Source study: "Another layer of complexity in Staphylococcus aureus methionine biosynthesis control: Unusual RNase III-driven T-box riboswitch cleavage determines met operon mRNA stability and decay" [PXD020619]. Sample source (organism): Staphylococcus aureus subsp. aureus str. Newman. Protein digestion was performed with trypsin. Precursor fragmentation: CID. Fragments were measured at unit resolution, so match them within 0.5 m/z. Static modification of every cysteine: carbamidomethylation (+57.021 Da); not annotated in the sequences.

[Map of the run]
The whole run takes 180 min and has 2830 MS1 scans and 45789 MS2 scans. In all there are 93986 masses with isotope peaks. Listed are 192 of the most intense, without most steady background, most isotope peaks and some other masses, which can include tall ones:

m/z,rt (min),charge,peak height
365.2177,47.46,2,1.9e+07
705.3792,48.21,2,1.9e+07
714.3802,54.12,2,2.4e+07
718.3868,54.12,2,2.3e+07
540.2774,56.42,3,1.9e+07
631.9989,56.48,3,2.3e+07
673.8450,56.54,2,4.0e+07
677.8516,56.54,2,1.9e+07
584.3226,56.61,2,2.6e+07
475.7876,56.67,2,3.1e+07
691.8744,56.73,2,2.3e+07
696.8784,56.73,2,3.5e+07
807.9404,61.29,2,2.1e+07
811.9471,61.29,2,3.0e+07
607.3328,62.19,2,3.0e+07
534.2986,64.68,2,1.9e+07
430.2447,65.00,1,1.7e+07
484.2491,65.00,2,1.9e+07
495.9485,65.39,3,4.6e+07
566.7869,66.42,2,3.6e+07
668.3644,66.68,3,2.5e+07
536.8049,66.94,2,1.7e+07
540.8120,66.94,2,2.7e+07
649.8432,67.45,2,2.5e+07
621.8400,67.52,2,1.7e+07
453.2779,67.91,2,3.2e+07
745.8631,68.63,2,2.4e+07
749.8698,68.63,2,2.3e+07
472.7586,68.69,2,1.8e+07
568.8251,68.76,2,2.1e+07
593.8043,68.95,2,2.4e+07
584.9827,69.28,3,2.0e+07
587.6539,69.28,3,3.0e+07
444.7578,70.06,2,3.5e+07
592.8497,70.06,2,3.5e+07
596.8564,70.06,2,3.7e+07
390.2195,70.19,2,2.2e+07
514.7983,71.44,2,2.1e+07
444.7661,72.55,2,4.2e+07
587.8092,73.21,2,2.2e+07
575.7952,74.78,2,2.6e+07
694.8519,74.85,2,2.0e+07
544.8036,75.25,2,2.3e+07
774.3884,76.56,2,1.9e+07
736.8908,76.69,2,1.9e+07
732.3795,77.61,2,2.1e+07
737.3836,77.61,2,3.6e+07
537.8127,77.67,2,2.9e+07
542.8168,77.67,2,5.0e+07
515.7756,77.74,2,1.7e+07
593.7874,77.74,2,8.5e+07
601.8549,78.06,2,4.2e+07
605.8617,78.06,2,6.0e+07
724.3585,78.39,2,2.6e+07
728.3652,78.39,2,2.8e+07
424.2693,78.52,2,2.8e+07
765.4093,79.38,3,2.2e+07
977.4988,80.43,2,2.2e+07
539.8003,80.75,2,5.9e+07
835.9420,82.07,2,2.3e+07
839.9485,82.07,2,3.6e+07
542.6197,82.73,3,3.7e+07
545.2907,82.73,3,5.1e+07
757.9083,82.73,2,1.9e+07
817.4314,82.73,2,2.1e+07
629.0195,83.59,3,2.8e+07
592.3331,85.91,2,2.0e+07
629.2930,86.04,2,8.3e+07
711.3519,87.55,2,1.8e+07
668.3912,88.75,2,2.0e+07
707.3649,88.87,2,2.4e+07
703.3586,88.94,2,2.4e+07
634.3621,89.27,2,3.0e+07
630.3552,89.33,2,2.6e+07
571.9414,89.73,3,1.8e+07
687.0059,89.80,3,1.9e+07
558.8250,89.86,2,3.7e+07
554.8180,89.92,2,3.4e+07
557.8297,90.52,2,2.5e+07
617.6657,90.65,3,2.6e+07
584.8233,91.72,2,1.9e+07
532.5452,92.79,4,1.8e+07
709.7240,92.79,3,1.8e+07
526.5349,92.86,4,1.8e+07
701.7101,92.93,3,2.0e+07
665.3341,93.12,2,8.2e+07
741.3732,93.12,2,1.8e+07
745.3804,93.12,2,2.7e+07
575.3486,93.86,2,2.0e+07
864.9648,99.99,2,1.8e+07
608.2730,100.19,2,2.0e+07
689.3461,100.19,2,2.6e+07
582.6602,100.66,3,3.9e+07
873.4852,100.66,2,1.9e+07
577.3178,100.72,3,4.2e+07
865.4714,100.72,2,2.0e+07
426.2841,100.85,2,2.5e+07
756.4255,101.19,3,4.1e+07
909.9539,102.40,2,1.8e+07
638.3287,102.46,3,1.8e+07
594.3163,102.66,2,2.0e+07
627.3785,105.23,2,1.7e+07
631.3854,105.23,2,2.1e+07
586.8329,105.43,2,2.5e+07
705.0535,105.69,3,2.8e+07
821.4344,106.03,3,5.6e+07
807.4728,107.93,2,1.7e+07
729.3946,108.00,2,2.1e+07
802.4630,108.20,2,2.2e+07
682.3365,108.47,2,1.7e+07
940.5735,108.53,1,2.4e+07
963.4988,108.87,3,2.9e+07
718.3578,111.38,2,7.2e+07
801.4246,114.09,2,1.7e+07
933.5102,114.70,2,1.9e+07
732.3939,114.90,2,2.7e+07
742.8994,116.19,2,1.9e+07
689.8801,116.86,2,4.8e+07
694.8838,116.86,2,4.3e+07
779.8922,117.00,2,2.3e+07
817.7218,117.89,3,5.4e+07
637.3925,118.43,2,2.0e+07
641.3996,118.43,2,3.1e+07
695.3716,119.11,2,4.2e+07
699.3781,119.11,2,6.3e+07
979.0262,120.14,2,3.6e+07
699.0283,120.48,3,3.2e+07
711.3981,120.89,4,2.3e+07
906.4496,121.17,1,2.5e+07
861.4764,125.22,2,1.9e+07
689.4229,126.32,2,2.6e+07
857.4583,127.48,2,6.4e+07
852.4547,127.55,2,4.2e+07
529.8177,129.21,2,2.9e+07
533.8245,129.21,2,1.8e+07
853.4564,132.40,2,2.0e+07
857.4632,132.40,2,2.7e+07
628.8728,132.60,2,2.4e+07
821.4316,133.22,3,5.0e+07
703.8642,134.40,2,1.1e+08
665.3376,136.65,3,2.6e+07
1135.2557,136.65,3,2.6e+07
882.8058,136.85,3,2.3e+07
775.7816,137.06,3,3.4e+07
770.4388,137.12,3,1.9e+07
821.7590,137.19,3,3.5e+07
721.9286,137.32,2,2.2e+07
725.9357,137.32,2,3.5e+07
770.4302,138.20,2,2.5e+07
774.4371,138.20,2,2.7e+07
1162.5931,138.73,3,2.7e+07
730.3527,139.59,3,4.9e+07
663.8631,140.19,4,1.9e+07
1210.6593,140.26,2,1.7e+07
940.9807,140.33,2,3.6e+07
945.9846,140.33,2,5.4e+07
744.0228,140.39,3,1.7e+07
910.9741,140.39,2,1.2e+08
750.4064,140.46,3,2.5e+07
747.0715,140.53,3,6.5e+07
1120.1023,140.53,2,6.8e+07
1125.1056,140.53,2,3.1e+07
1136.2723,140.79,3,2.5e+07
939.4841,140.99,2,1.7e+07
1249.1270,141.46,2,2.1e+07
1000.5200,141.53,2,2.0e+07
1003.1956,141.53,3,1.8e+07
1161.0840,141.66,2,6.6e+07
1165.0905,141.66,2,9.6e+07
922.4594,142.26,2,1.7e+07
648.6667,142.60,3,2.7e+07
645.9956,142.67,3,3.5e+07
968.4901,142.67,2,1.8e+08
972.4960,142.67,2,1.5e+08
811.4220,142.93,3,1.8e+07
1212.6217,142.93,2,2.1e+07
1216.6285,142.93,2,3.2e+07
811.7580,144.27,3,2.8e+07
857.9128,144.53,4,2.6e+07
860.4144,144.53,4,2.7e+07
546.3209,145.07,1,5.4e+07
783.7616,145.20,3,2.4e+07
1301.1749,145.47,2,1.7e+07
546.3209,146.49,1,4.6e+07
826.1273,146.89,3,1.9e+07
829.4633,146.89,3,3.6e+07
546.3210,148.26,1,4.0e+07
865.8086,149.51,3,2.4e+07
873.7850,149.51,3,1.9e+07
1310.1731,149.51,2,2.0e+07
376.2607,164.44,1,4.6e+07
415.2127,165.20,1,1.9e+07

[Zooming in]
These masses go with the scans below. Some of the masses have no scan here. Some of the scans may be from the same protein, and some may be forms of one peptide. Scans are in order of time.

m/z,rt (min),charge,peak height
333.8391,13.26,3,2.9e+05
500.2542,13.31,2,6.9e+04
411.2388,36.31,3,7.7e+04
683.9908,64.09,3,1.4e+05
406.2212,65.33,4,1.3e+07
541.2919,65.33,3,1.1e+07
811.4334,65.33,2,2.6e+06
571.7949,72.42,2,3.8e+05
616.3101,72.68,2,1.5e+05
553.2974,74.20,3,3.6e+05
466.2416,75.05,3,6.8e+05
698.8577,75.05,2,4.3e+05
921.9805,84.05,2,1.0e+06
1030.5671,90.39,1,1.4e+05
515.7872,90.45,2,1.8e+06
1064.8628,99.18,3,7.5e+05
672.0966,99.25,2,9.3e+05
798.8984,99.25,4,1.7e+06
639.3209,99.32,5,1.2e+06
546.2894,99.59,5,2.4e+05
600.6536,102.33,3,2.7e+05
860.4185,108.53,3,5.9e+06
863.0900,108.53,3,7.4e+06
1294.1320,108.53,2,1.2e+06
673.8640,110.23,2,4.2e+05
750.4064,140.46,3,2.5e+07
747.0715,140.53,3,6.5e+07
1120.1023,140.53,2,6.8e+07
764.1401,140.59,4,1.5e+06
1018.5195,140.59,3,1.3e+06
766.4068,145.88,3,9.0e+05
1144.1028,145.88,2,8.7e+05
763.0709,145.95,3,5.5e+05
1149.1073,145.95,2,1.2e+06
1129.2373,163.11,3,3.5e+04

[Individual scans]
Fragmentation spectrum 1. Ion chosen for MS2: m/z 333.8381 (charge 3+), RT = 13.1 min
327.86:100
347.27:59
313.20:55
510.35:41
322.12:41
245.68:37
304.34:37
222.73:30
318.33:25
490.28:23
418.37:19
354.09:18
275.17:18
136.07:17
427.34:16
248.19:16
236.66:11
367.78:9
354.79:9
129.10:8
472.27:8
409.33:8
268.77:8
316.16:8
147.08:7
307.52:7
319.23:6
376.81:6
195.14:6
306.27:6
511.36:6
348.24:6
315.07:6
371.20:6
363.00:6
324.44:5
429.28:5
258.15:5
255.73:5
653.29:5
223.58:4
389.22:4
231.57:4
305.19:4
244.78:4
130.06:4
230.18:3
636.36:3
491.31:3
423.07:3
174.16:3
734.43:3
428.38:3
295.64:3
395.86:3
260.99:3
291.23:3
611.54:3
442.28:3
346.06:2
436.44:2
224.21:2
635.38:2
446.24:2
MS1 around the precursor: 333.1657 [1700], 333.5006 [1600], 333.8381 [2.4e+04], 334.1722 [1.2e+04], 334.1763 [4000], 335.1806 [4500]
Annotated peaks: 147.08: y1, 248.19: y2, 347.27: y3, 510.35: y4, 255.73: y4++, 306.27: y5++, 275.17: b2, 389.22: b3, 490.28: b4, 245.68: b4++, 653.29: b5, 376.81: b6++, 427.34: b7++, 129.10: y1-H2O, 230.18: y2-H2O, 371.20: b3-H2O, 472.27: b4-H2O, 236.66: b4-H2O++, 318.33: b5-H2O++, 367.78: b6-H2O++, 418.37: b7-H2O++, 136.07: imm Y, 491.31: b4 isotope, 511.36: y4 isotope
Proposed sequence: HHNTYVTK
Match confidence: 99%

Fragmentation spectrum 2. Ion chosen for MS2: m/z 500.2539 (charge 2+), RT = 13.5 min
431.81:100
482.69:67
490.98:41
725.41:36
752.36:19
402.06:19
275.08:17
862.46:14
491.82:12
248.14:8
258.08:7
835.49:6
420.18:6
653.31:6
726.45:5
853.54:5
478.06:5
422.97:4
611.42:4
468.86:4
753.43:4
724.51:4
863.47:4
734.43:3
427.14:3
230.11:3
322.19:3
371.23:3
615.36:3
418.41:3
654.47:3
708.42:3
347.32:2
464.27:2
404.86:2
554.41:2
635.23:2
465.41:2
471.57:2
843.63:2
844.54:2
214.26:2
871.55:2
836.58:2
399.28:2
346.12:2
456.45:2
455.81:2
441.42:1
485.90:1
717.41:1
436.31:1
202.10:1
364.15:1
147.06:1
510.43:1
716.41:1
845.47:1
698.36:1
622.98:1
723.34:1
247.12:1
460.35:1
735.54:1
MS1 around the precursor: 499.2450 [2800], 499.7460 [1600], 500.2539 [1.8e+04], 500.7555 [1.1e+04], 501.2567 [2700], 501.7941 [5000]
The same neutral mass as scan 1, in a different charge state and at about the same time. Shared peaks include that scan's b2, b5, y2 and y3.
Annotated peaks: 248.14: y2, 347.32: y3, 611.42: y5, 725.41: y6, 862.46: y7, 431.81: y7++, 275.08: b2, 653.31: b5, 752.36: b6, 853.54: b7, 230.11: y2-H2O, 708.42: y6-NH3, 258.08: b2-NH3, 371.23: b3-H2O, 734.43: b6-H2O, 835.49: b7-H2O, 490.98: prec-H2O++, 654.47: b5 isotope, 726.45: y6 isotope, 735.54: b6-H2O isotope, 753.43: b6 isotope, 836.58: b7-H2O isotope, 863.47: y7 isotope
Proposed sequence: HHNTYVTK
Match confidence: 99%

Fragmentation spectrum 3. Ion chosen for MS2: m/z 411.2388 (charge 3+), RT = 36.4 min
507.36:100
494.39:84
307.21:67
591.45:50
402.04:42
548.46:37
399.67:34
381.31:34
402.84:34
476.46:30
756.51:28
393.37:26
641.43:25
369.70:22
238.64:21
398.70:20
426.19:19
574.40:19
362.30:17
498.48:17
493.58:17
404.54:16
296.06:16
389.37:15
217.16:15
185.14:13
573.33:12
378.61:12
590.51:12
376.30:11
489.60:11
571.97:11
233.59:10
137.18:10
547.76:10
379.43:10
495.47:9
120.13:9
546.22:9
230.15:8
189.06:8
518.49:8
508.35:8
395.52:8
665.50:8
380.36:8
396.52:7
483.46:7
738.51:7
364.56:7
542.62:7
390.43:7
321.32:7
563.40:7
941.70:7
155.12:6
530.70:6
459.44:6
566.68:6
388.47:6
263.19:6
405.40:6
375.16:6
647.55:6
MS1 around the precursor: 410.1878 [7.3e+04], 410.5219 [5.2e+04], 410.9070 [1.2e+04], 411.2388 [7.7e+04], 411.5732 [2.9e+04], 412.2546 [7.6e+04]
Annotated peaks: 155.12: y1, 362.30: y3, 476.46: y4, 591.45: y5, 426.19: y7++, 381.31: b3, 494.39: b4, 641.43: b5, 321.32: b5++, 756.51: b6, 941.70: b8, 137.18: y1-H2O, 459.44: y4-NH3, 574.40: y5-NH3, 369.70: y6++ or b6-H2O++, 378.61: y9+++ or b6++, 120.13: imm F, 495.47: b4 isotope
Proposed sequence: VR[Label:13C(6)15N(4)]DLFDNAK[Label:13C(6)15N(2)]K[Label:13C(6)15N(2)]
Match confidence: 99%

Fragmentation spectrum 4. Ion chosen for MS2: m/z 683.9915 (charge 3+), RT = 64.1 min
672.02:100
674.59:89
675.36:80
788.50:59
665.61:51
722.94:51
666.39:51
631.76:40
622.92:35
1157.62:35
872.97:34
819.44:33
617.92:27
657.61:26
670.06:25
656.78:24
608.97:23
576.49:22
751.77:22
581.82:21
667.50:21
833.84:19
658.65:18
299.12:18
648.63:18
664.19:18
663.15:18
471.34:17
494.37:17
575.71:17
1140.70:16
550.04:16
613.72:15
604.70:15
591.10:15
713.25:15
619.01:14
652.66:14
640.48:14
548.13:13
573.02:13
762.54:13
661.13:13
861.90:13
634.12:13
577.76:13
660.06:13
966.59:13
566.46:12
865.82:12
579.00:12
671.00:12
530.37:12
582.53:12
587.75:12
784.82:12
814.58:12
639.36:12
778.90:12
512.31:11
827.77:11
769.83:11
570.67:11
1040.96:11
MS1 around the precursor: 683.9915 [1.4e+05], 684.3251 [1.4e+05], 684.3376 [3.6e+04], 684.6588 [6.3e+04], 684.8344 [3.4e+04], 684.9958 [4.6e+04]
Annotated peaks: 512.31: y4, 788.50: y6, 631.76: b11++, 769.83: b13++, 622.92: b11-H2O++
Proposed sequence: TK[Label:13C(6)15N(2)]NDEDYSSTILYNNEK[Label:13C(6)15N(2)]
Match confidence: 60%

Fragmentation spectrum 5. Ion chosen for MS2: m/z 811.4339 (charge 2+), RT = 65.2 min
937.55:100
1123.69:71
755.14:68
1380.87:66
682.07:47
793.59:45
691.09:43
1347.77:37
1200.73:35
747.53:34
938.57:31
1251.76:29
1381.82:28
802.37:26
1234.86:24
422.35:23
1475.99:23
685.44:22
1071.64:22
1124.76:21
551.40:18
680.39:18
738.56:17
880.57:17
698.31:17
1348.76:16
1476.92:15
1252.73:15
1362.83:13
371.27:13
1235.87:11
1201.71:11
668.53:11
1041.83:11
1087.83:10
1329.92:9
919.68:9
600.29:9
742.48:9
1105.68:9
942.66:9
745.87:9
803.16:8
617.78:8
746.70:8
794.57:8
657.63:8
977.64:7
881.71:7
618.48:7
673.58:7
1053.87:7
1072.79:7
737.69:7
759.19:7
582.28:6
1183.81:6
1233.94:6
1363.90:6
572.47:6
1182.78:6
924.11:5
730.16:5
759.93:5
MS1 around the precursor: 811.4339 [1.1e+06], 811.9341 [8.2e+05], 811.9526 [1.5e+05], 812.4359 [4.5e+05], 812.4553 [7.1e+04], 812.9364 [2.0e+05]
Annotated peaks: 422.35: y3, 551.40: y4, 680.39: y5, 793.59: y6, 880.57: y7, 937.55: y8, 1123.69: y9, 1251.76: y10, 1380.87: y11, 691.09: y11++, 755.14: y12++, 371.27: b3, 685.44: b5, 742.48: b6, 942.66: b8, 1071.64: b9, 1200.73: b10, 1347.77: b11, 1475.99: b12, 738.56: b12++, 919.68: y8-H2O, 1105.68: y9-H2O, 1362.83: y11-H2O, 682.07: y11-H2O++, 668.53: b5-NH3, 1182.78: b10-H2O, 1183.81: b10-NH3, 802.37: prec-H2O++, 794.57: y6 isotope, 881.71: y7 isotope, 938.57: y8 isotope, 1072.79: b9 isotope, 1124.76: y9 isotope, 1201.71: b10 isotope, 1252.73: y10 isotope, 1348.76: b11 isotope, 1363.90: y11-H2O isotope, 1381.82: y11 isotope, 1476.92: b12 isotope
Proposed sequence: IKEQWGSLEEFKK
Match confidence: 99%

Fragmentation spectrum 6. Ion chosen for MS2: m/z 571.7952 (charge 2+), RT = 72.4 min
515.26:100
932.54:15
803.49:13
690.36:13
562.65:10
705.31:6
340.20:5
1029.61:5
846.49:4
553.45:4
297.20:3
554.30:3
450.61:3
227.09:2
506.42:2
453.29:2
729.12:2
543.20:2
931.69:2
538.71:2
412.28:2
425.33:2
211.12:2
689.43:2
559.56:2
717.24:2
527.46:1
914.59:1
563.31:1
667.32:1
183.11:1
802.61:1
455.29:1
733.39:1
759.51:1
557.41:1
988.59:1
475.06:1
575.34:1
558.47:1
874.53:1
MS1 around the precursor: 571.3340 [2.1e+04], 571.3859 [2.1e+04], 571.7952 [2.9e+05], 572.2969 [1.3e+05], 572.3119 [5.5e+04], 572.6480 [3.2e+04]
Annotated peaks: 297.20: y3, 412.28: y4, 690.36: y6, 803.49: y7, 932.54: y8, 1029.61: y9, 515.26: y9++, 340.20: b3, 846.49: b7, 506.42: y9-H2O++, 562.65: prec-H2O++
Proposed sequence: LPEIDYDAAK[Label:13C(6)15N(2)]
Match confidence: 99%

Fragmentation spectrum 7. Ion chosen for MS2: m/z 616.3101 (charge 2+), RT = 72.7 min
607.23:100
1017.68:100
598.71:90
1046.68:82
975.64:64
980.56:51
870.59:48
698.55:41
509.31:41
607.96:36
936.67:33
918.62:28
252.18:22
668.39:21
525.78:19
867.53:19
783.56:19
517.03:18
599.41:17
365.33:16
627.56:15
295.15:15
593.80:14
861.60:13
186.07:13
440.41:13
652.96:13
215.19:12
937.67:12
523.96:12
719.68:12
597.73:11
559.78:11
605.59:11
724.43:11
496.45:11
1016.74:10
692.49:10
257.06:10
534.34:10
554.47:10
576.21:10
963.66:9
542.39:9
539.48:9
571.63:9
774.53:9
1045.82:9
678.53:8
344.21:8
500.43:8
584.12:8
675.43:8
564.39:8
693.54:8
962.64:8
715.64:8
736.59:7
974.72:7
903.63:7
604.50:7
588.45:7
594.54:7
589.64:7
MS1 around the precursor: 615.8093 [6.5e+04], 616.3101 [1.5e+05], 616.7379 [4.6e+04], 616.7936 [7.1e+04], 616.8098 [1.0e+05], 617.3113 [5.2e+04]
Annotated peaks: 252.18: y2, 365.33: y3, 496.45: y4, 627.56: y5, 698.55: y6, 861.60: y7, 918.62: y8, 975.64: y9, 1046.68: y10, 523.96: y10++, 534.34: b6, 736.59: b8, 867.53: b9, 980.56: b10, 962.64: b10-H2O, 607.23: prec-H2O++
Proposed sequence: GQAGGYAMMLPK[Label:13C(6)15N(2)]
Match confidence: 99%

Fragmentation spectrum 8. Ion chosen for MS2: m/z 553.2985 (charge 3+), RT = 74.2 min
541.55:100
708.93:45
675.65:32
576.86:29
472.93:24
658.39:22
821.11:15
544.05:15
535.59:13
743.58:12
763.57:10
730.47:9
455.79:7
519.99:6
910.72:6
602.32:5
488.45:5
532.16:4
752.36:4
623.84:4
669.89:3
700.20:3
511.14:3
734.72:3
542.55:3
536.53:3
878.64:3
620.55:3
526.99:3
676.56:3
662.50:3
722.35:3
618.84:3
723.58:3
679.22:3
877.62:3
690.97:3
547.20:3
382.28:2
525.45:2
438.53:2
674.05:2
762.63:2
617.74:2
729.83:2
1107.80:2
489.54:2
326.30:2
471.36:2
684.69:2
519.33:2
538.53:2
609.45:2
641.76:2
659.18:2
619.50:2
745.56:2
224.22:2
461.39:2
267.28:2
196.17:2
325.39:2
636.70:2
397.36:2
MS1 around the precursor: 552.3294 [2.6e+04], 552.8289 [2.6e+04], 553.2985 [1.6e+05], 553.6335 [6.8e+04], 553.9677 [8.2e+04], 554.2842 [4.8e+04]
Annotated peaks: 662.50: y5, 763.57: y6, 382.28: y6++, 910.72: y7, 455.79: y7++, 519.99: y8++, 576.86: y9++, 658.39: y10++, 708.93: y11++, 472.93: y11+++, 752.36: b12++, 602.32: b5-H2O, 730.47: b6-H2O, 743.58: b12-H2O++
Proposed sequence: QLTYNQFTEK[Label:13C(6)15N(2)]LEK[Label:13C(6)15N(2)]
Match confidence: 99%

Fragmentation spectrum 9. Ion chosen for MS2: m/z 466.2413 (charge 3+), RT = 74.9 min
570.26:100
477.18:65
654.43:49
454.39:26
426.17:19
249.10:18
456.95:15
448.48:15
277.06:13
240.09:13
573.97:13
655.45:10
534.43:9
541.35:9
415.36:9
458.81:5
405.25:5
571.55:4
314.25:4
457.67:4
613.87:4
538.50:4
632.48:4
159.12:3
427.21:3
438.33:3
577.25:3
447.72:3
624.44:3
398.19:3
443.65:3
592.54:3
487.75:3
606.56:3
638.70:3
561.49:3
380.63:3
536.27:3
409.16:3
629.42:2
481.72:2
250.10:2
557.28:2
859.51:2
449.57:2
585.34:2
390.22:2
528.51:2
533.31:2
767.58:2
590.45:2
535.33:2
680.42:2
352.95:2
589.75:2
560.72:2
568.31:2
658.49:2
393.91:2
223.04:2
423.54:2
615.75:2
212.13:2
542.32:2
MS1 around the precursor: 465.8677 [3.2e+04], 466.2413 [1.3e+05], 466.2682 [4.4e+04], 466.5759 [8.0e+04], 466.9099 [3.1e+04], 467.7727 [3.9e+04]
Annotated peaks: 438.33: y3, 405.25: y6++, 477.18: y8++, 570.26: y9++, 240.09: b2-H2O, 426.17: b3-H2O, 159.12: imm W
Proposed sequence: EQWGSLEEFK[Label:13C(6)15N(2)]K[Label:13C(6)15N(2)]
Match confidence: 99%

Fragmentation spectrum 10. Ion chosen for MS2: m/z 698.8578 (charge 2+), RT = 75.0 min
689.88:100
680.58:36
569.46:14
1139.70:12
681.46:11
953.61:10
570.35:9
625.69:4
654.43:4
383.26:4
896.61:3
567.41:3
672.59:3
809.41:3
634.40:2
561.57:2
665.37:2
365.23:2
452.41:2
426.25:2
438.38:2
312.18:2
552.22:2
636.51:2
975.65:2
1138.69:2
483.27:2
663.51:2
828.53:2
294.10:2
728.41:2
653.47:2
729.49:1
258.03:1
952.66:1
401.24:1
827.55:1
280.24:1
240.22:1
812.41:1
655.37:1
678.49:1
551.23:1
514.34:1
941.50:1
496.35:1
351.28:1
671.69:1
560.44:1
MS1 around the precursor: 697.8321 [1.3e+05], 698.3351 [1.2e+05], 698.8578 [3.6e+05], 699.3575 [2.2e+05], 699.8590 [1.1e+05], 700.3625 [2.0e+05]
Annotated peaks: 438.38: y3, 567.41: y4, 809.41: y6, 896.61: y7, 953.61: y8, 1139.70: y9, 634.40: y10++, 561.57: y9-H2O++, 426.25: b3-H2O, 689.88: prec-H2O++
Proposed sequence: EQWGSLEEFK[Label:13C(6)15N(2)]K[Label:13C(6)15N(2)]
Match confidence: 99%

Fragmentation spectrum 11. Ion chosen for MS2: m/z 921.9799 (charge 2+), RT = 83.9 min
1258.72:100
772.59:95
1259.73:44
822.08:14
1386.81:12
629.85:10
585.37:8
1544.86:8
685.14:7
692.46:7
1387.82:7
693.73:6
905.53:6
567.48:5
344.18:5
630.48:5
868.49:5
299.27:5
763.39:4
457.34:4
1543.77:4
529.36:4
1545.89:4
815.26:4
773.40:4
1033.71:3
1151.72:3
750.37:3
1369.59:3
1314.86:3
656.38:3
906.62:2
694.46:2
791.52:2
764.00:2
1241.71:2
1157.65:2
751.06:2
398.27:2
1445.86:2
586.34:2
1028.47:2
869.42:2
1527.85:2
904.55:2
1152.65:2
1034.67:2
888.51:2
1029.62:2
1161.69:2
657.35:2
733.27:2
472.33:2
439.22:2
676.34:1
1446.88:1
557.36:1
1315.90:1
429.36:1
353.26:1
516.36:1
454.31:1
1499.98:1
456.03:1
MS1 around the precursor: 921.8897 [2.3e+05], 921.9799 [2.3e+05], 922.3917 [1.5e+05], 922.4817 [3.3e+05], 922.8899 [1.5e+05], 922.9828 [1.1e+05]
Annotated peaks: 299.27: y3, 398.27: y4, 529.36: y5, 692.46: y6, 791.52: y7, 905.53: y8, 1033.71: y9, 1258.72: y11, 629.85: y11++, 1386.81: y12, 750.37: y13++, 344.18: b3, 457.34: b4, 585.37: b5, 1151.72: b10, 1314.86: b11, 1544.86: b13, 1241.71: y11-NH3, 567.48: b5-H2O, 586.34: b5 isotope, 906.62: y8 isotope, 1152.65: b10 isotope, 1259.73: y11 isotope, 1315.90: b11 isotope, 1387.82: y12 isotope, 1545.89: b13 isotope
Proposed sequence: TLEIQPQQNVYMVSGK[Label:13C(6)15N(2)]
Match confidence: 99%

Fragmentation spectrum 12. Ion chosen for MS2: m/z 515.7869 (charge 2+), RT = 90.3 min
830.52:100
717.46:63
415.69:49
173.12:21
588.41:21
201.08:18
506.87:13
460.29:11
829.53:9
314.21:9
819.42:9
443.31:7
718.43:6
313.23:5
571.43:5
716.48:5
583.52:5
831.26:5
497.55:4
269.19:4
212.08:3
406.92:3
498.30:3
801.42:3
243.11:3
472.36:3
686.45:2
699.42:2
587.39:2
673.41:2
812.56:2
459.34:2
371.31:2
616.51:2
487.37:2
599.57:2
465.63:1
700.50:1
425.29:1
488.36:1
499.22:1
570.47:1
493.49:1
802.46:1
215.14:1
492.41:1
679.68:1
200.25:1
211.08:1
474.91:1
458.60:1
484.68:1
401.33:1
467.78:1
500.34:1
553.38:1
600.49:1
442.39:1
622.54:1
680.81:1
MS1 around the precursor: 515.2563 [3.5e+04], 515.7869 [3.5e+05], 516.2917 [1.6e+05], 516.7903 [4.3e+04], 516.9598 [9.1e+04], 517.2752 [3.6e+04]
Annotated peaks: 212.08: y2, 313.23: y3, 460.29: y4, 588.41: y5, 717.46: y6, 830.52: y7, 415.69: y7++, 472.36: y8++, 201.08: b2, 314.21: b3, 718.43: b6, 819.42: b7, 699.42: y6-H2O, 801.42: b7-H2O, 173.12: a2, 506.87: prec-H2O++
Proposed sequence: SLIEQFTGK[Label:13C(6)15N(2)]
Match confidence: 99%

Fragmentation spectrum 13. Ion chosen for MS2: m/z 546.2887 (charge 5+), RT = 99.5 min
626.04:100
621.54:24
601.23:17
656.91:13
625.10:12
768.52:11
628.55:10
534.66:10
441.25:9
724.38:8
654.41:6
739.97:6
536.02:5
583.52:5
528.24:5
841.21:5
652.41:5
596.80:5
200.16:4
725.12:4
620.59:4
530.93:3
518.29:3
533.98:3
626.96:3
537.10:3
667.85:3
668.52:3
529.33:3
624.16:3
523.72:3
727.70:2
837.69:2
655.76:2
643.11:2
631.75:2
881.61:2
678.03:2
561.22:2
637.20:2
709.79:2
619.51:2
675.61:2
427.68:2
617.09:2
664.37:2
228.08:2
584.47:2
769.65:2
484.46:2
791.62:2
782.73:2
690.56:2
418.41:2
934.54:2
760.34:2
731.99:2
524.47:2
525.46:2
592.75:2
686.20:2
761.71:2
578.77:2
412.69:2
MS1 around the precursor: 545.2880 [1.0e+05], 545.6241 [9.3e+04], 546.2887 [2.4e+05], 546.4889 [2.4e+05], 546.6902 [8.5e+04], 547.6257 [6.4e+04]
Annotated peaks: 667.85: y12++, 724.38: y13++, 601.23: y5-H2O, 518.29: b5-NH3, 654.41: b6-H2O, 200.16: a2
Proposed sequence: NIVAHHEAGHTIIGMVLDEAEVVHK[Label:13C(6)15N(2)]
Match confidence: 99%

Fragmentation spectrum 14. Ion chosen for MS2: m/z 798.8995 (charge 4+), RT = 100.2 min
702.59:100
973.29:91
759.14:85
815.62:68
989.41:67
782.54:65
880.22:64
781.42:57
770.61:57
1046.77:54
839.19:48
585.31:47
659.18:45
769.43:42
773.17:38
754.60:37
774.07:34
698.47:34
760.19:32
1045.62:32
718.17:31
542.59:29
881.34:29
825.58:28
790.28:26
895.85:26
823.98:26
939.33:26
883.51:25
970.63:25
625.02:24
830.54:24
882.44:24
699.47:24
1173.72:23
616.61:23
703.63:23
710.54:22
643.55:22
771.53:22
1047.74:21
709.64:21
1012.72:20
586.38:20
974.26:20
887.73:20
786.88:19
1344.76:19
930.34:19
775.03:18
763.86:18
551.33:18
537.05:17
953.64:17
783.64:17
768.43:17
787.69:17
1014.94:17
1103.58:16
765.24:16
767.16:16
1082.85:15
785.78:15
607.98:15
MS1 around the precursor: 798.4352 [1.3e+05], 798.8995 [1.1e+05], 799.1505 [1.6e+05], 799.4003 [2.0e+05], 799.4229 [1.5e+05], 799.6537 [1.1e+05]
Annotated peaks: 702.59: y13++, 759.14: y14++, 815.62: y15++, 880.22: y16++, 1046.77: y18++, 698.47: y18+++, 537.05: b6, 551.33: b11++, 625.02: b12++, 718.17: b13++, 782.54: b14++, 839.19: b15++, 895.85: b16++, 939.33: b17++, 973.29: y17++ or b27+++
Proposed sequence: NNGGGHLNHSLFWELLSPNSEEKGTVVEK
Match confidence: 90%

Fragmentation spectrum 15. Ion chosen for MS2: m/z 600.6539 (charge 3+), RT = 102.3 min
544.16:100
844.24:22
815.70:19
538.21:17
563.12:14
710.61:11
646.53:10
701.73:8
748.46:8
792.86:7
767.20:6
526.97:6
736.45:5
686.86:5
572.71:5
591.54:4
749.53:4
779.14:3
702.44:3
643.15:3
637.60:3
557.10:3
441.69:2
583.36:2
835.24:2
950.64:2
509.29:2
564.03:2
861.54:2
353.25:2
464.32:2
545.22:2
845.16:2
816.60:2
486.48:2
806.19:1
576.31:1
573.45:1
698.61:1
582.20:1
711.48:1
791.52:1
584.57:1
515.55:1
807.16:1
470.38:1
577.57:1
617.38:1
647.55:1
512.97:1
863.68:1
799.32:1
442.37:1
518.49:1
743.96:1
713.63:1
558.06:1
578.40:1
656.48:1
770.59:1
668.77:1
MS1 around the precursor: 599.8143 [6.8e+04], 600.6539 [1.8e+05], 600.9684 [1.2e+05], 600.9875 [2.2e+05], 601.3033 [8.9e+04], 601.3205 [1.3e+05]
Annotated peaks: 748.46: y7, 572.71: y11++, 646.53: y12++, 710.61: y13++, 767.20: y14++, 815.70: y15++, 844.24: y16++, 526.97: b10++, 538.21: y15-H2O+++, 544.16: y10++ or y15+++, 563.12: y16+++ or y5, 701.73: y13-H2O++ or y13-NH3++, 749.53: y7 isotope
Proposed sequence: LGPLQFGHSN[Deamidated]GQVFLGK
Match confidence: 98%

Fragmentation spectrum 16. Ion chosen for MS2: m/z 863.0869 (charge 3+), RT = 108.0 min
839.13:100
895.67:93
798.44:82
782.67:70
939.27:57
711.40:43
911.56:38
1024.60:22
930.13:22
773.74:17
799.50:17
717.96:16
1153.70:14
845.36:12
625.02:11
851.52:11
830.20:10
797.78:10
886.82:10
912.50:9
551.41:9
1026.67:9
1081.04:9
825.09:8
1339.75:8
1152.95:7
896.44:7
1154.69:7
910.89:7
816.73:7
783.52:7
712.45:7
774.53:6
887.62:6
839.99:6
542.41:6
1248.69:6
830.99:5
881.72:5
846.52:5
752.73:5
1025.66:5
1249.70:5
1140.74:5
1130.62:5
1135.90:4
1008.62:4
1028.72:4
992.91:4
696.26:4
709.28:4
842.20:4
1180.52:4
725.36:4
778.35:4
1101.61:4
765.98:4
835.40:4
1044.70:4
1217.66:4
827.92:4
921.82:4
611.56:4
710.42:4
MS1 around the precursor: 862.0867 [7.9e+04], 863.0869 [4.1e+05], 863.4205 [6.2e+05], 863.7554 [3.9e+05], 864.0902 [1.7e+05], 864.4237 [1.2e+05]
Relative to scan 14, the neutral mass is about 605.33 Da lighter. Shared peaks include that scan's b11++, b12++, b13++, b14++, b15++, b16++ and b17++.
Annotated peaks: 711.40: y6, 798.44: y7, 911.56: y8, 1024.60: y9, 1153.70: y10, 1339.75: y11, 1101.61: b11, 551.41: b11++, 1248.69: b12, 625.02: b12++, 717.96: b13++, 782.67: b14++, 839.13: b15++, 895.67: b16++, 939.27: b17++, 1044.70: b19++, 830.20: b15-H2O++, 930.13: b17-H2O++, 712.45: y6 isotope, 799.50: y7 isotope, 1025.66: y9 isotope, 1154.69: y10 isotope, 1249.70: b12 isotope
Proposed sequence: NNGGGHLNHSLFWELLSPNSEEK[Label:13C(6)15N(2)]
Match confidence: 99%

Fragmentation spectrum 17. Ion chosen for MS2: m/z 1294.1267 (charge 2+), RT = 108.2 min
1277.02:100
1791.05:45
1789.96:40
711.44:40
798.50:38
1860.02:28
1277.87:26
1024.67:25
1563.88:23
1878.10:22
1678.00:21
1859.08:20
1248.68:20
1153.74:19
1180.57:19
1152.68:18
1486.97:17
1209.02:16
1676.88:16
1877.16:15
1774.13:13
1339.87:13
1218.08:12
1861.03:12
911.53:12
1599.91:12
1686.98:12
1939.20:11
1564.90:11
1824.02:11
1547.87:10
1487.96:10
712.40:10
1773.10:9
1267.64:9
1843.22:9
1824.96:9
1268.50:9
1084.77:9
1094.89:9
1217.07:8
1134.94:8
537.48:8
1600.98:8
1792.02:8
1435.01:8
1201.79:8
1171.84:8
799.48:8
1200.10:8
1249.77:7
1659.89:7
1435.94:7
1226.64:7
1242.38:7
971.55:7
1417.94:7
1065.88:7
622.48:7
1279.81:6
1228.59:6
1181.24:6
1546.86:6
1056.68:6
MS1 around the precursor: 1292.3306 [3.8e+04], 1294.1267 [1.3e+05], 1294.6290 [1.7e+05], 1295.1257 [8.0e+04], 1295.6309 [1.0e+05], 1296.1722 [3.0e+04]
Same neutral mass as scan 16, in a different charge state and at about the same time. Recurring here: that scan's b12, y6, y7, y8, y9, y10 and y11.
Annotated peaks: 711.44: y6, 798.50: y7, 911.53: y8, 1024.67: y9, 1153.74: y10, 1339.87: y11, 1486.97: y12, 1599.91: y13, 1686.98: y14, 1824.02: y15, 1094.89: y18++, 537.48: b6, 1248.68: b12, 1563.88: b14, 1676.88: b15, 1789.96: b16, 1877.16: b17, 1152.68: b21++, 971.55: b10-NH3, 1546.86: b14-NH3, 1659.89: b15-NH3, 1859.08: b17-H2O, 1860.02: b17-NH3, 622.48: a7, 712.40: y6 isotope, 799.48: y7 isotope, 1249.77: b12 isotope, 1487.96: y12 isotope, 1564.90: b14 isotope, 1600.98: y13 isotope, 1791.05: b16 isotope, 1824.96: y15 isotope, 1861.03: b17-NH3 isotope
Proposed sequence: NNGGGHLNHSLFWELLSPNSEEK[Label:13C(6)15N(2)]
Match confidence: 99%

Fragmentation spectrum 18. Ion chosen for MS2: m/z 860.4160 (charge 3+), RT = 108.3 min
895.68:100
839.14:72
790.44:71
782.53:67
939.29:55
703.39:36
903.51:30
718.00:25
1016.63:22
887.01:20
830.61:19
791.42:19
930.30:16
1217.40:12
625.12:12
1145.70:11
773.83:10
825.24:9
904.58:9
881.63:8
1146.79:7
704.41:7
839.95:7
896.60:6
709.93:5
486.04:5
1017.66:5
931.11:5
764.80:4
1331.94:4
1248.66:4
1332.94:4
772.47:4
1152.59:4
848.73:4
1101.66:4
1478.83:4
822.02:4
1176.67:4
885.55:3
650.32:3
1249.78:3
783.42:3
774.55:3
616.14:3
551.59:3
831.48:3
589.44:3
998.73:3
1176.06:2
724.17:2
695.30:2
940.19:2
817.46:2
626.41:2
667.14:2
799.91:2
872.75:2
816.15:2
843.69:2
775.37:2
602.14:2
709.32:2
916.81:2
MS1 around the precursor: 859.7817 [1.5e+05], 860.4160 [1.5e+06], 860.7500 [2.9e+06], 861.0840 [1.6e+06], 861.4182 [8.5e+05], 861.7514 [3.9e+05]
Relative to scan 17, this peptide measures about 8.01 Da lighter. Recurring here: scan 17's b12 and b21++. Shifted by that mass: scan 17's y6 to 703.39, y7 to 790.44, y8 to 903.51, y9 to 1016.63, y10 to 1145.70.
Annotated peaks: 703.39: y6, 790.44: y7, 903.51: y8, 1016.63: y9, 1145.70: y10, 1478.83: y12, 1176.06: y21++, 650.32: b7, 1101.66: b11, 1248.66: b12, 625.12: b12++, 718.00: b13++, 782.53: b14++, 839.14: b15++, 895.68: b16++, 939.29: b17++, 1152.59: b21++, 1217.40: b22++, 772.47: y7-H2O, 885.55: y8-H2O, 930.30: b17-H2O++, 773.83: b14-H2O++ or b14-NH3++, 704.41: y6 isotope, 791.42: y7 isotope, 904.58: y8 isotope, 1017.66: y9 isotope, 1146.79: y10 isotope, 1249.78: b12 isotope
Proposed sequence: NNGGGHLNHSLFWELLSPNSEEK
Match confidence: 99%

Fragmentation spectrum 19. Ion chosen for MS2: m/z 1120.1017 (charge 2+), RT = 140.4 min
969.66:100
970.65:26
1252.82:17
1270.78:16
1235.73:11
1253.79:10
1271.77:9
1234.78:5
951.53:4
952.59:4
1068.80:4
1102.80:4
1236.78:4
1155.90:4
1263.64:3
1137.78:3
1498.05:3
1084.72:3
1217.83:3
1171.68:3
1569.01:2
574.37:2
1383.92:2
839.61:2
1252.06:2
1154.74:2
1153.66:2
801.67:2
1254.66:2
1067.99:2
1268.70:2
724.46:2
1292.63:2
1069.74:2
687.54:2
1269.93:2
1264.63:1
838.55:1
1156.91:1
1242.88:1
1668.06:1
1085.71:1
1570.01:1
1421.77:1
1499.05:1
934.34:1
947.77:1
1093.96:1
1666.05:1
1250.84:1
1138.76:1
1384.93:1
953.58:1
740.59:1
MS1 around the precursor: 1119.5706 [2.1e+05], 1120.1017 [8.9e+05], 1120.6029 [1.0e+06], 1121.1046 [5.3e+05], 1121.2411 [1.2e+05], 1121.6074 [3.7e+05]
Annotated peaks: 574.37: y5, 687.54: y6, 801.67: y7, 1068.80: y10, 1155.90: y11, 1383.92: y13, 1498.05: y14, 1569.01: y15, 1084.72: b10, 1171.68: b11, 1666.05: b16, 1137.78: y11-H2O, 839.61: b8-NH3, 1153.66: b11-H2O, 1154.74: b11-NH3, 969.66: y9 or b9, 1252.82: b12-H2O or y12-H2O, 1270.78: y12 or b12, 1069.74: y10 isotope, 1085.71: b10 isotope, 1156.91: y11 isotope, 1384.93: y13 isotope, 1499.05: y14 isotope, 1570.01: y15 isotope
Proposed sequence: SIEEIVANLDSVPANIQTAVR
Match confidence: 99%

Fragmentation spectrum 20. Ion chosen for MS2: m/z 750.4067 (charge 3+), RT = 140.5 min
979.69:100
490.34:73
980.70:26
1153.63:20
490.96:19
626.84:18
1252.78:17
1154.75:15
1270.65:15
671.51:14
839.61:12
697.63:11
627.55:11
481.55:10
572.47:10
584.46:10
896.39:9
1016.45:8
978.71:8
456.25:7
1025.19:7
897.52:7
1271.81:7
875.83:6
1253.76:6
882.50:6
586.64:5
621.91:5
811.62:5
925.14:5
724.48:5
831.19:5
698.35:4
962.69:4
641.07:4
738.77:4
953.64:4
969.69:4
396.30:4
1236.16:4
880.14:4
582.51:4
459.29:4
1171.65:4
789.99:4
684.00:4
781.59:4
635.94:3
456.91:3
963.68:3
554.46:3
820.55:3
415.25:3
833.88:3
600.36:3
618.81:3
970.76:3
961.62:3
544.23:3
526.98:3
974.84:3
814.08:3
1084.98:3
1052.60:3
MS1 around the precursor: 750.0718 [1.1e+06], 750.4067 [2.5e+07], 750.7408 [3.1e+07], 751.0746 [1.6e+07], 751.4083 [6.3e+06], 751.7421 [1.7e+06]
Against scan 19, the neutral mass is about 10.01 Da heavier. Shared peaks include scan 19's b11. Moved by the same mass: scan 19's y5 to 584.46, y7 to 811.62.
Annotated peaks: 456.25: y4, 584.46: y5, 811.62: y7, 882.50: y8, 979.69: y9, 490.34: y9++, 641.07: y12++, 789.99: y15++, 896.39: y17++, 1025.19: y19++, 459.29: b4, 572.47: b5, 671.51: b6, 969.69: b9, 1171.65: b11, 1270.65: b12, 961.62: y9-H2O, 962.69: y9-NH3, 1016.45: y19-H2O++, 554.46: b5-H2O, 724.48: b7-H2O, 1153.63: b11-H2O, 1252.78: b12-H2O, 697.63: y6 or y13++, 839.61: y16++ or b8-NH3, 980.70: y9 isotope, 1154.75: b11-H2O isotope, 1271.81: b12 isotope
Proposed sequence: SIEEIVANLDSVPANIQTAVR[Label:13C(6)15N(4)]
Match confidence: 99%

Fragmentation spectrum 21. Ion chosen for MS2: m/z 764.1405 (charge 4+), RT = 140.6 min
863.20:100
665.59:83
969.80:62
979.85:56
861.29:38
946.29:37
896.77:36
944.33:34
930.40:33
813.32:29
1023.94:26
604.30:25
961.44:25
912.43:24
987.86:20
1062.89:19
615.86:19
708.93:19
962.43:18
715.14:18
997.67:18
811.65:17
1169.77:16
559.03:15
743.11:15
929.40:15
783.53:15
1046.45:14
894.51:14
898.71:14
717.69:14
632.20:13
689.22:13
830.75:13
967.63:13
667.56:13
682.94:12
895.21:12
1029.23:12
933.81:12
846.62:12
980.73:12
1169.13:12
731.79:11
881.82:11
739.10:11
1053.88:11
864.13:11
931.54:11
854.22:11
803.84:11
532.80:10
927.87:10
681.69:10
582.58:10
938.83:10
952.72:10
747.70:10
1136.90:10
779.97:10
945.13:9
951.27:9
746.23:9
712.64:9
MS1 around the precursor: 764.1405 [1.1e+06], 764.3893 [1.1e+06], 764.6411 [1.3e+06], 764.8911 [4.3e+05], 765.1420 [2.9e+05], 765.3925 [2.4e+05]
Annotated peaks: 604.30: y5, 846.62: y7, 961.44: y8, 813.32: y13++, 863.20: y14++, 969.80: y16++, 930.40: b8, 615.86: b10++, 715.14: b12++, 929.40: b15++, 997.67: b16++, 1169.13: b19++, 665.59: b11++ or b16+++, 912.43: y15++ or b8-H2O, 931.54: b8 isotope, 962.43: y8 isotope
Proposed sequence: R[Label:13C(6)15N(4)]PDYIGAFWNVVNWEK[Label:13C(6)15N(2)]VDELYNATK[Label:13C(6)15N(2)]
Match confidence: 99%

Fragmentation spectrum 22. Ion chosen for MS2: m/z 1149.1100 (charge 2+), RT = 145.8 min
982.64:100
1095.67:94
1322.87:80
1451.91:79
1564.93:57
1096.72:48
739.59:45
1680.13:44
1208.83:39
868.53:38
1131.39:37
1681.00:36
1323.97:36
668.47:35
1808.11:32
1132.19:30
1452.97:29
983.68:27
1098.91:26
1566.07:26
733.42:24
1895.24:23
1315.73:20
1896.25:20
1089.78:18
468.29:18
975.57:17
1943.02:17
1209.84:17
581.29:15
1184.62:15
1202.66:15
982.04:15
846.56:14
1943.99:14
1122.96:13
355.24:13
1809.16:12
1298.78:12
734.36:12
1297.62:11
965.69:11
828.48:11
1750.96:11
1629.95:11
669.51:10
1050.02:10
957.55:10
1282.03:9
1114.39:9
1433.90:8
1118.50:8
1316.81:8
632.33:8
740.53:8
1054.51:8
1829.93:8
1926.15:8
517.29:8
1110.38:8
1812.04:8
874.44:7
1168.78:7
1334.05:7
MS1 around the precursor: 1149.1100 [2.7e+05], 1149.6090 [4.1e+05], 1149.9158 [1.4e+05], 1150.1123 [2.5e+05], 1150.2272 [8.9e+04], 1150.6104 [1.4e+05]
Annotated peaks: 355.24: y3, 468.29: y4, 668.47: y6, 739.59: y7, 868.53: y8, 982.64: y9, 1095.67: y10, 1208.83: y11, 1322.87: y12, 1451.91: y13, 1564.93: y14, 1680.13: y15, 1750.96: y16, 1808.11: y17, 1895.24: y18, 1050.02: y20++, 1098.91: y21++, 733.42: b8, 846.56: b9, 975.57: b10, 1202.66: b12, 1315.73: b13, 1629.95: b16, 1829.93: b18, 1943.02: b19, 965.69: y9-NH3, 1433.90: y13-H2O, 828.48: b9-H2O, 957.55: b10-H2O, 1184.62: b12-H2O, 1298.78: b13-NH3, 1812.04: b18-H2O, 1926.15: b19-NH3, 1089.78: y21-H2O++ or b11, 669.51: y6 isotope, 734.36: b8 isotope, 740.53: y7 isotope, 983.68: y9 isotope, 1096.72: y10 isotope, 1209.84: y11 isotope, 1316.81: b13 isotope, 1323.97: y12 isotope, 1452.97: y13 isotope, 1566.07: y14 isotope, 1681.00: y15 isotope, 1809.16: y17 isotope, 1896.25: y18 isotope, 1943.99: b19 isotope
Proposed sequence: TPGFSGADLENLLNEASLIAVR[Label:13C(6)15N(4)]
Match confidence: 99%

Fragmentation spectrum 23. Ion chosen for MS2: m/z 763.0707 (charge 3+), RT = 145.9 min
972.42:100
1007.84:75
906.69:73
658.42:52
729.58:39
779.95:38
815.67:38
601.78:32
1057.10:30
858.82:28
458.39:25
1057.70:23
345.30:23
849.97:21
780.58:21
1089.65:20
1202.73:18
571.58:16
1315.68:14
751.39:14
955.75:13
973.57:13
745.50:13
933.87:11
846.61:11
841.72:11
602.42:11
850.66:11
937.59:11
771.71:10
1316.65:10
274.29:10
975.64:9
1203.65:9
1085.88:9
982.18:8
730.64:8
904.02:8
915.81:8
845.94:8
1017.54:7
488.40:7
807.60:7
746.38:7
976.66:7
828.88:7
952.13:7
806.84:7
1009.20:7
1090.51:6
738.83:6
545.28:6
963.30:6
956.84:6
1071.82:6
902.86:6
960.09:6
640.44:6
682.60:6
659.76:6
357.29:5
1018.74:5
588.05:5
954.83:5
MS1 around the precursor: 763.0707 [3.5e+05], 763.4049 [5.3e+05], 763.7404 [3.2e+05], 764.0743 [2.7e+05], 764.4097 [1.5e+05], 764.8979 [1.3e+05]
Compared with scan 22, the neutral mass is about 10.02 Da lighter. Shared peaks include scan 22's b9, b10, b12 and b13. Shifted by that mass: that scan's y3 to 345.30, y4 to 458.39, y7 to 729.58, y10 to 1085.88.
Annotated peaks: 274.29: y2, 345.30: y3, 458.39: y4, 571.58: y5, 729.58: y7, 1085.88: y10, 846.61: b9, 975.64: b10, 1089.65: b11, 545.28: b11++, 1202.73: b12, 601.78: b12++, 1315.68: b13, 779.95: b15++, 815.67: b16++, 915.81: b18++, 1007.84: b20++, 1057.10: b21++, 640.44: y6-H2O, 849.97: b17-H2O++, 906.69: b18-H2O++, 963.30: b19-H2O++, 658.42: y6 or b13++, 858.82: y8 or b17++, 972.42: b19++ or y9, 730.64: y7 isotope, 976.66: b10 isotope, 1090.51: b11 isotope, 1203.65: b12 isotope, 1316.65: b13 isotope
Proposed sequence: TPGFSGADLENLLNEASLIAVR
Match confidence: 99%

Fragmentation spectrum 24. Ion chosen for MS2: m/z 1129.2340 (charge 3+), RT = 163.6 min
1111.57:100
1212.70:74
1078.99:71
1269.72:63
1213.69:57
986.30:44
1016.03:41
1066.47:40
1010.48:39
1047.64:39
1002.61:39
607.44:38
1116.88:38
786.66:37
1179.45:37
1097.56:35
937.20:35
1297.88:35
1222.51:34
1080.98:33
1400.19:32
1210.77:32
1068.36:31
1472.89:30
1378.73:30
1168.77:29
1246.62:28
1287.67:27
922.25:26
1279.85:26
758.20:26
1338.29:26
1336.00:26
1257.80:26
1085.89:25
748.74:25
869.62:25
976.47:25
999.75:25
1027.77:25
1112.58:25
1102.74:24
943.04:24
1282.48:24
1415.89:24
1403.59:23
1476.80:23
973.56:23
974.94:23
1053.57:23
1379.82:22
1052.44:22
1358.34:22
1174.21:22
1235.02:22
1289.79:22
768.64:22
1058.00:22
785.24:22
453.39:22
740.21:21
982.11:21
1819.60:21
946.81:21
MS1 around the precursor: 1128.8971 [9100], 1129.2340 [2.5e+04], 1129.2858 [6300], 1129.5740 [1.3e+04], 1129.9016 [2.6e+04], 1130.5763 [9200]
Annotated peaks: 1002.61: y9, 1116.88: y10, 607.44: y11++, 1415.89: y13, 758.20: y14++, 999.75: y18++, 1297.88: y24++, 453.39: b8++, 986.30: b18++, 1476.80: b27++
Proposed sequence: FGSGWAWLVVNNGQLEIVTTPNQDN[Deamidated]PLTEGK
Match confidence: 15%
Other possibilities: FGSGWAWLVVNNGQLEIVTTPN[Deamidated]QDNPLTEGK (15%); FGSGWAWLVVNN[Deamidated]GQLEIVTTPNQDNPLTEGK (5%); FGSGWAWLVVNNGQLEIVTTPNQ[Deamidated]DNPLTEGK (5%)
The doubt is over which residue is modified.

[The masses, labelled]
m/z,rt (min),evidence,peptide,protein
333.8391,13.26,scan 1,HHNTYVTK,sodA (or a close relative)
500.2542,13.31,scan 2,HHNTYVTK,sodA (or a close relative)
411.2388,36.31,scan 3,VR[Label:13C(6)15N(4)]DLFDNAK[Label:13C(6)15N(2)]K[Label:13C(6)15N(2)],ftsH
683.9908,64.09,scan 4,TK[Label:13C(6)15N(2)]NDEDYSSTILYNNEK[Label:13C(6)15N(2)] (uncertain),"ftsH, if the peptide is right"
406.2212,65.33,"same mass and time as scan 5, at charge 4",IKEQWGSLEEFKK,sodA
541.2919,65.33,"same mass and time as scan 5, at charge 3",IKEQWGSLEEFKK,sodA
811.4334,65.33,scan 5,IKEQWGSLEEFKK,sodA
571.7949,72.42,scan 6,LPEIDYDAAK[Label:13C(6)15N(2)],ftsH
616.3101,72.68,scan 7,GQAGGYAMMLPK[Label:13C(6)15N(2)],ftsH
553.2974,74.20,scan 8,QLTYNQFTEK[Label:13C(6)15N(2)]LEK[Label:13C(6)15N(2)],ftsH
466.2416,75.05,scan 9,EQWGSLEEFK[Label:13C(6)15N(2)]K[Label:13C(6)15N(2)],sodA
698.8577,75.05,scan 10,EQWGSLEEFK[Label:13C(6)15N(2)]K[Label:13C(6)15N(2)],sodA
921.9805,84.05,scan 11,TLEIQPQQNVYMVSGK[Label:13C(6)15N(2)],ftsH
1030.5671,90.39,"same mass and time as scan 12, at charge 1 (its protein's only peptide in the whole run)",SLIEQFTGK[Label:13C(6)15N(2)],psmA1 (rests on one peptide)
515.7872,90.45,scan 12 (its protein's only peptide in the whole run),SLIEQFTGK[Label:13C(6)15N(2)],psmA1 (rests on one peptide)
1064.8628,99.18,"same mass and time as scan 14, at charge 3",NNGGGHLNHSLFWELLSPNSEEKGTVVEK,sodA
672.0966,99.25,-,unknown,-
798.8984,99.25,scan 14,NNGGGHLNHSLFWELLSPNSEEKGTVVEK,sodA
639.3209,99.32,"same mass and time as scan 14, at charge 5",NNGGGHLNHSLFWELLSPNSEEKGTVVEK,sodA
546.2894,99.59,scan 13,NIVAHHEAGHTIIGMVLDEAEVVHK[Label:13C(6)15N(2)],ftsH
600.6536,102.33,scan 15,LGPLQFGHSN[Deamidated]GQVFLGK,ftsH
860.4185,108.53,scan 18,NNGGGHLNHSLFWELLSPNSEEK,sodA
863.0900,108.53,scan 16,NNGGGHLNHSLFWELLSPNSEEK[Label:13C(6)15N(2)],sodA
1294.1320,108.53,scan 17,NNGGGHLNHSLFWELLSPNSEEK[Label:13C(6)15N(2)],sodA
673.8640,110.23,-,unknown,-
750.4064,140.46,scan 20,SIEEIVANLDSVPANIQTAVR[Label:13C(6)15N(4)],sodA
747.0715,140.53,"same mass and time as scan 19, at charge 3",SIEEIVANLDSVPANIQTAVR,sodA
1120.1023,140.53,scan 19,SIEEIVANLDSVPANIQTAVR,sodA
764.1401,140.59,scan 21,R[Label:13C(6)15N(4)]PDYIGAFWNVVNWEK[Label:13C(6)15N(2)]VDELYNATK[Label:13C(6)15N(2)],sodA
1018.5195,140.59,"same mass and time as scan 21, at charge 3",R[Label:13C(6)15N(4)]PDYIGAFWNVVNWEK[Label:13C(6)15N(2)]VDELYNATK[Label:13C(6)15N(2)],sodA
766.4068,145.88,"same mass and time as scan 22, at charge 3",TPGFSGADLENLLNEASLIAVR[Label:13C(6)15N(4)],ftsH
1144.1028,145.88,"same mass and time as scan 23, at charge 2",TPGFSGADLENLLNEASLIAVR,ftsH
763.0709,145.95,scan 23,TPGFSGADLENLLNEASLIAVR,ftsH
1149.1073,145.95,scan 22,TPGFSGADLENLLNEASLIAVR[Label:13C(6)15N(4)],ftsH
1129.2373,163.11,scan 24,FGSGWAWLVVNNGQLEIVTTPNQDN[Deamidated]PLTEGK (only a guess),"sodA, if the peptide is right"

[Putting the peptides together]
- Scans 1, 2, 5, 9, 10, 14, 16, 17, 18, 19, 20 and 21: 7 peptides of Superoxide dismutase [Mn/Fe] 1 (sodA, P0A0J1). These scans cover residues 31-38, 52-114 and 175-199 of its 199 residues. 1 of the peptides could also come from a close relative. Scan 24 may belong here too.
- Scans 3, 6, 7, 8, 11, 13, 15, 22 and 23: 8 peptides of ATP-dependent zinc metalloprotease FtsH (ftsH, A0A0H3KEJ6). These scans cover residues 34-46, 51-66, 246-255, 366-387, 422-446, 453-464, 524-540 and 609-618 of its 697 residues. Scan 4 may belong here too.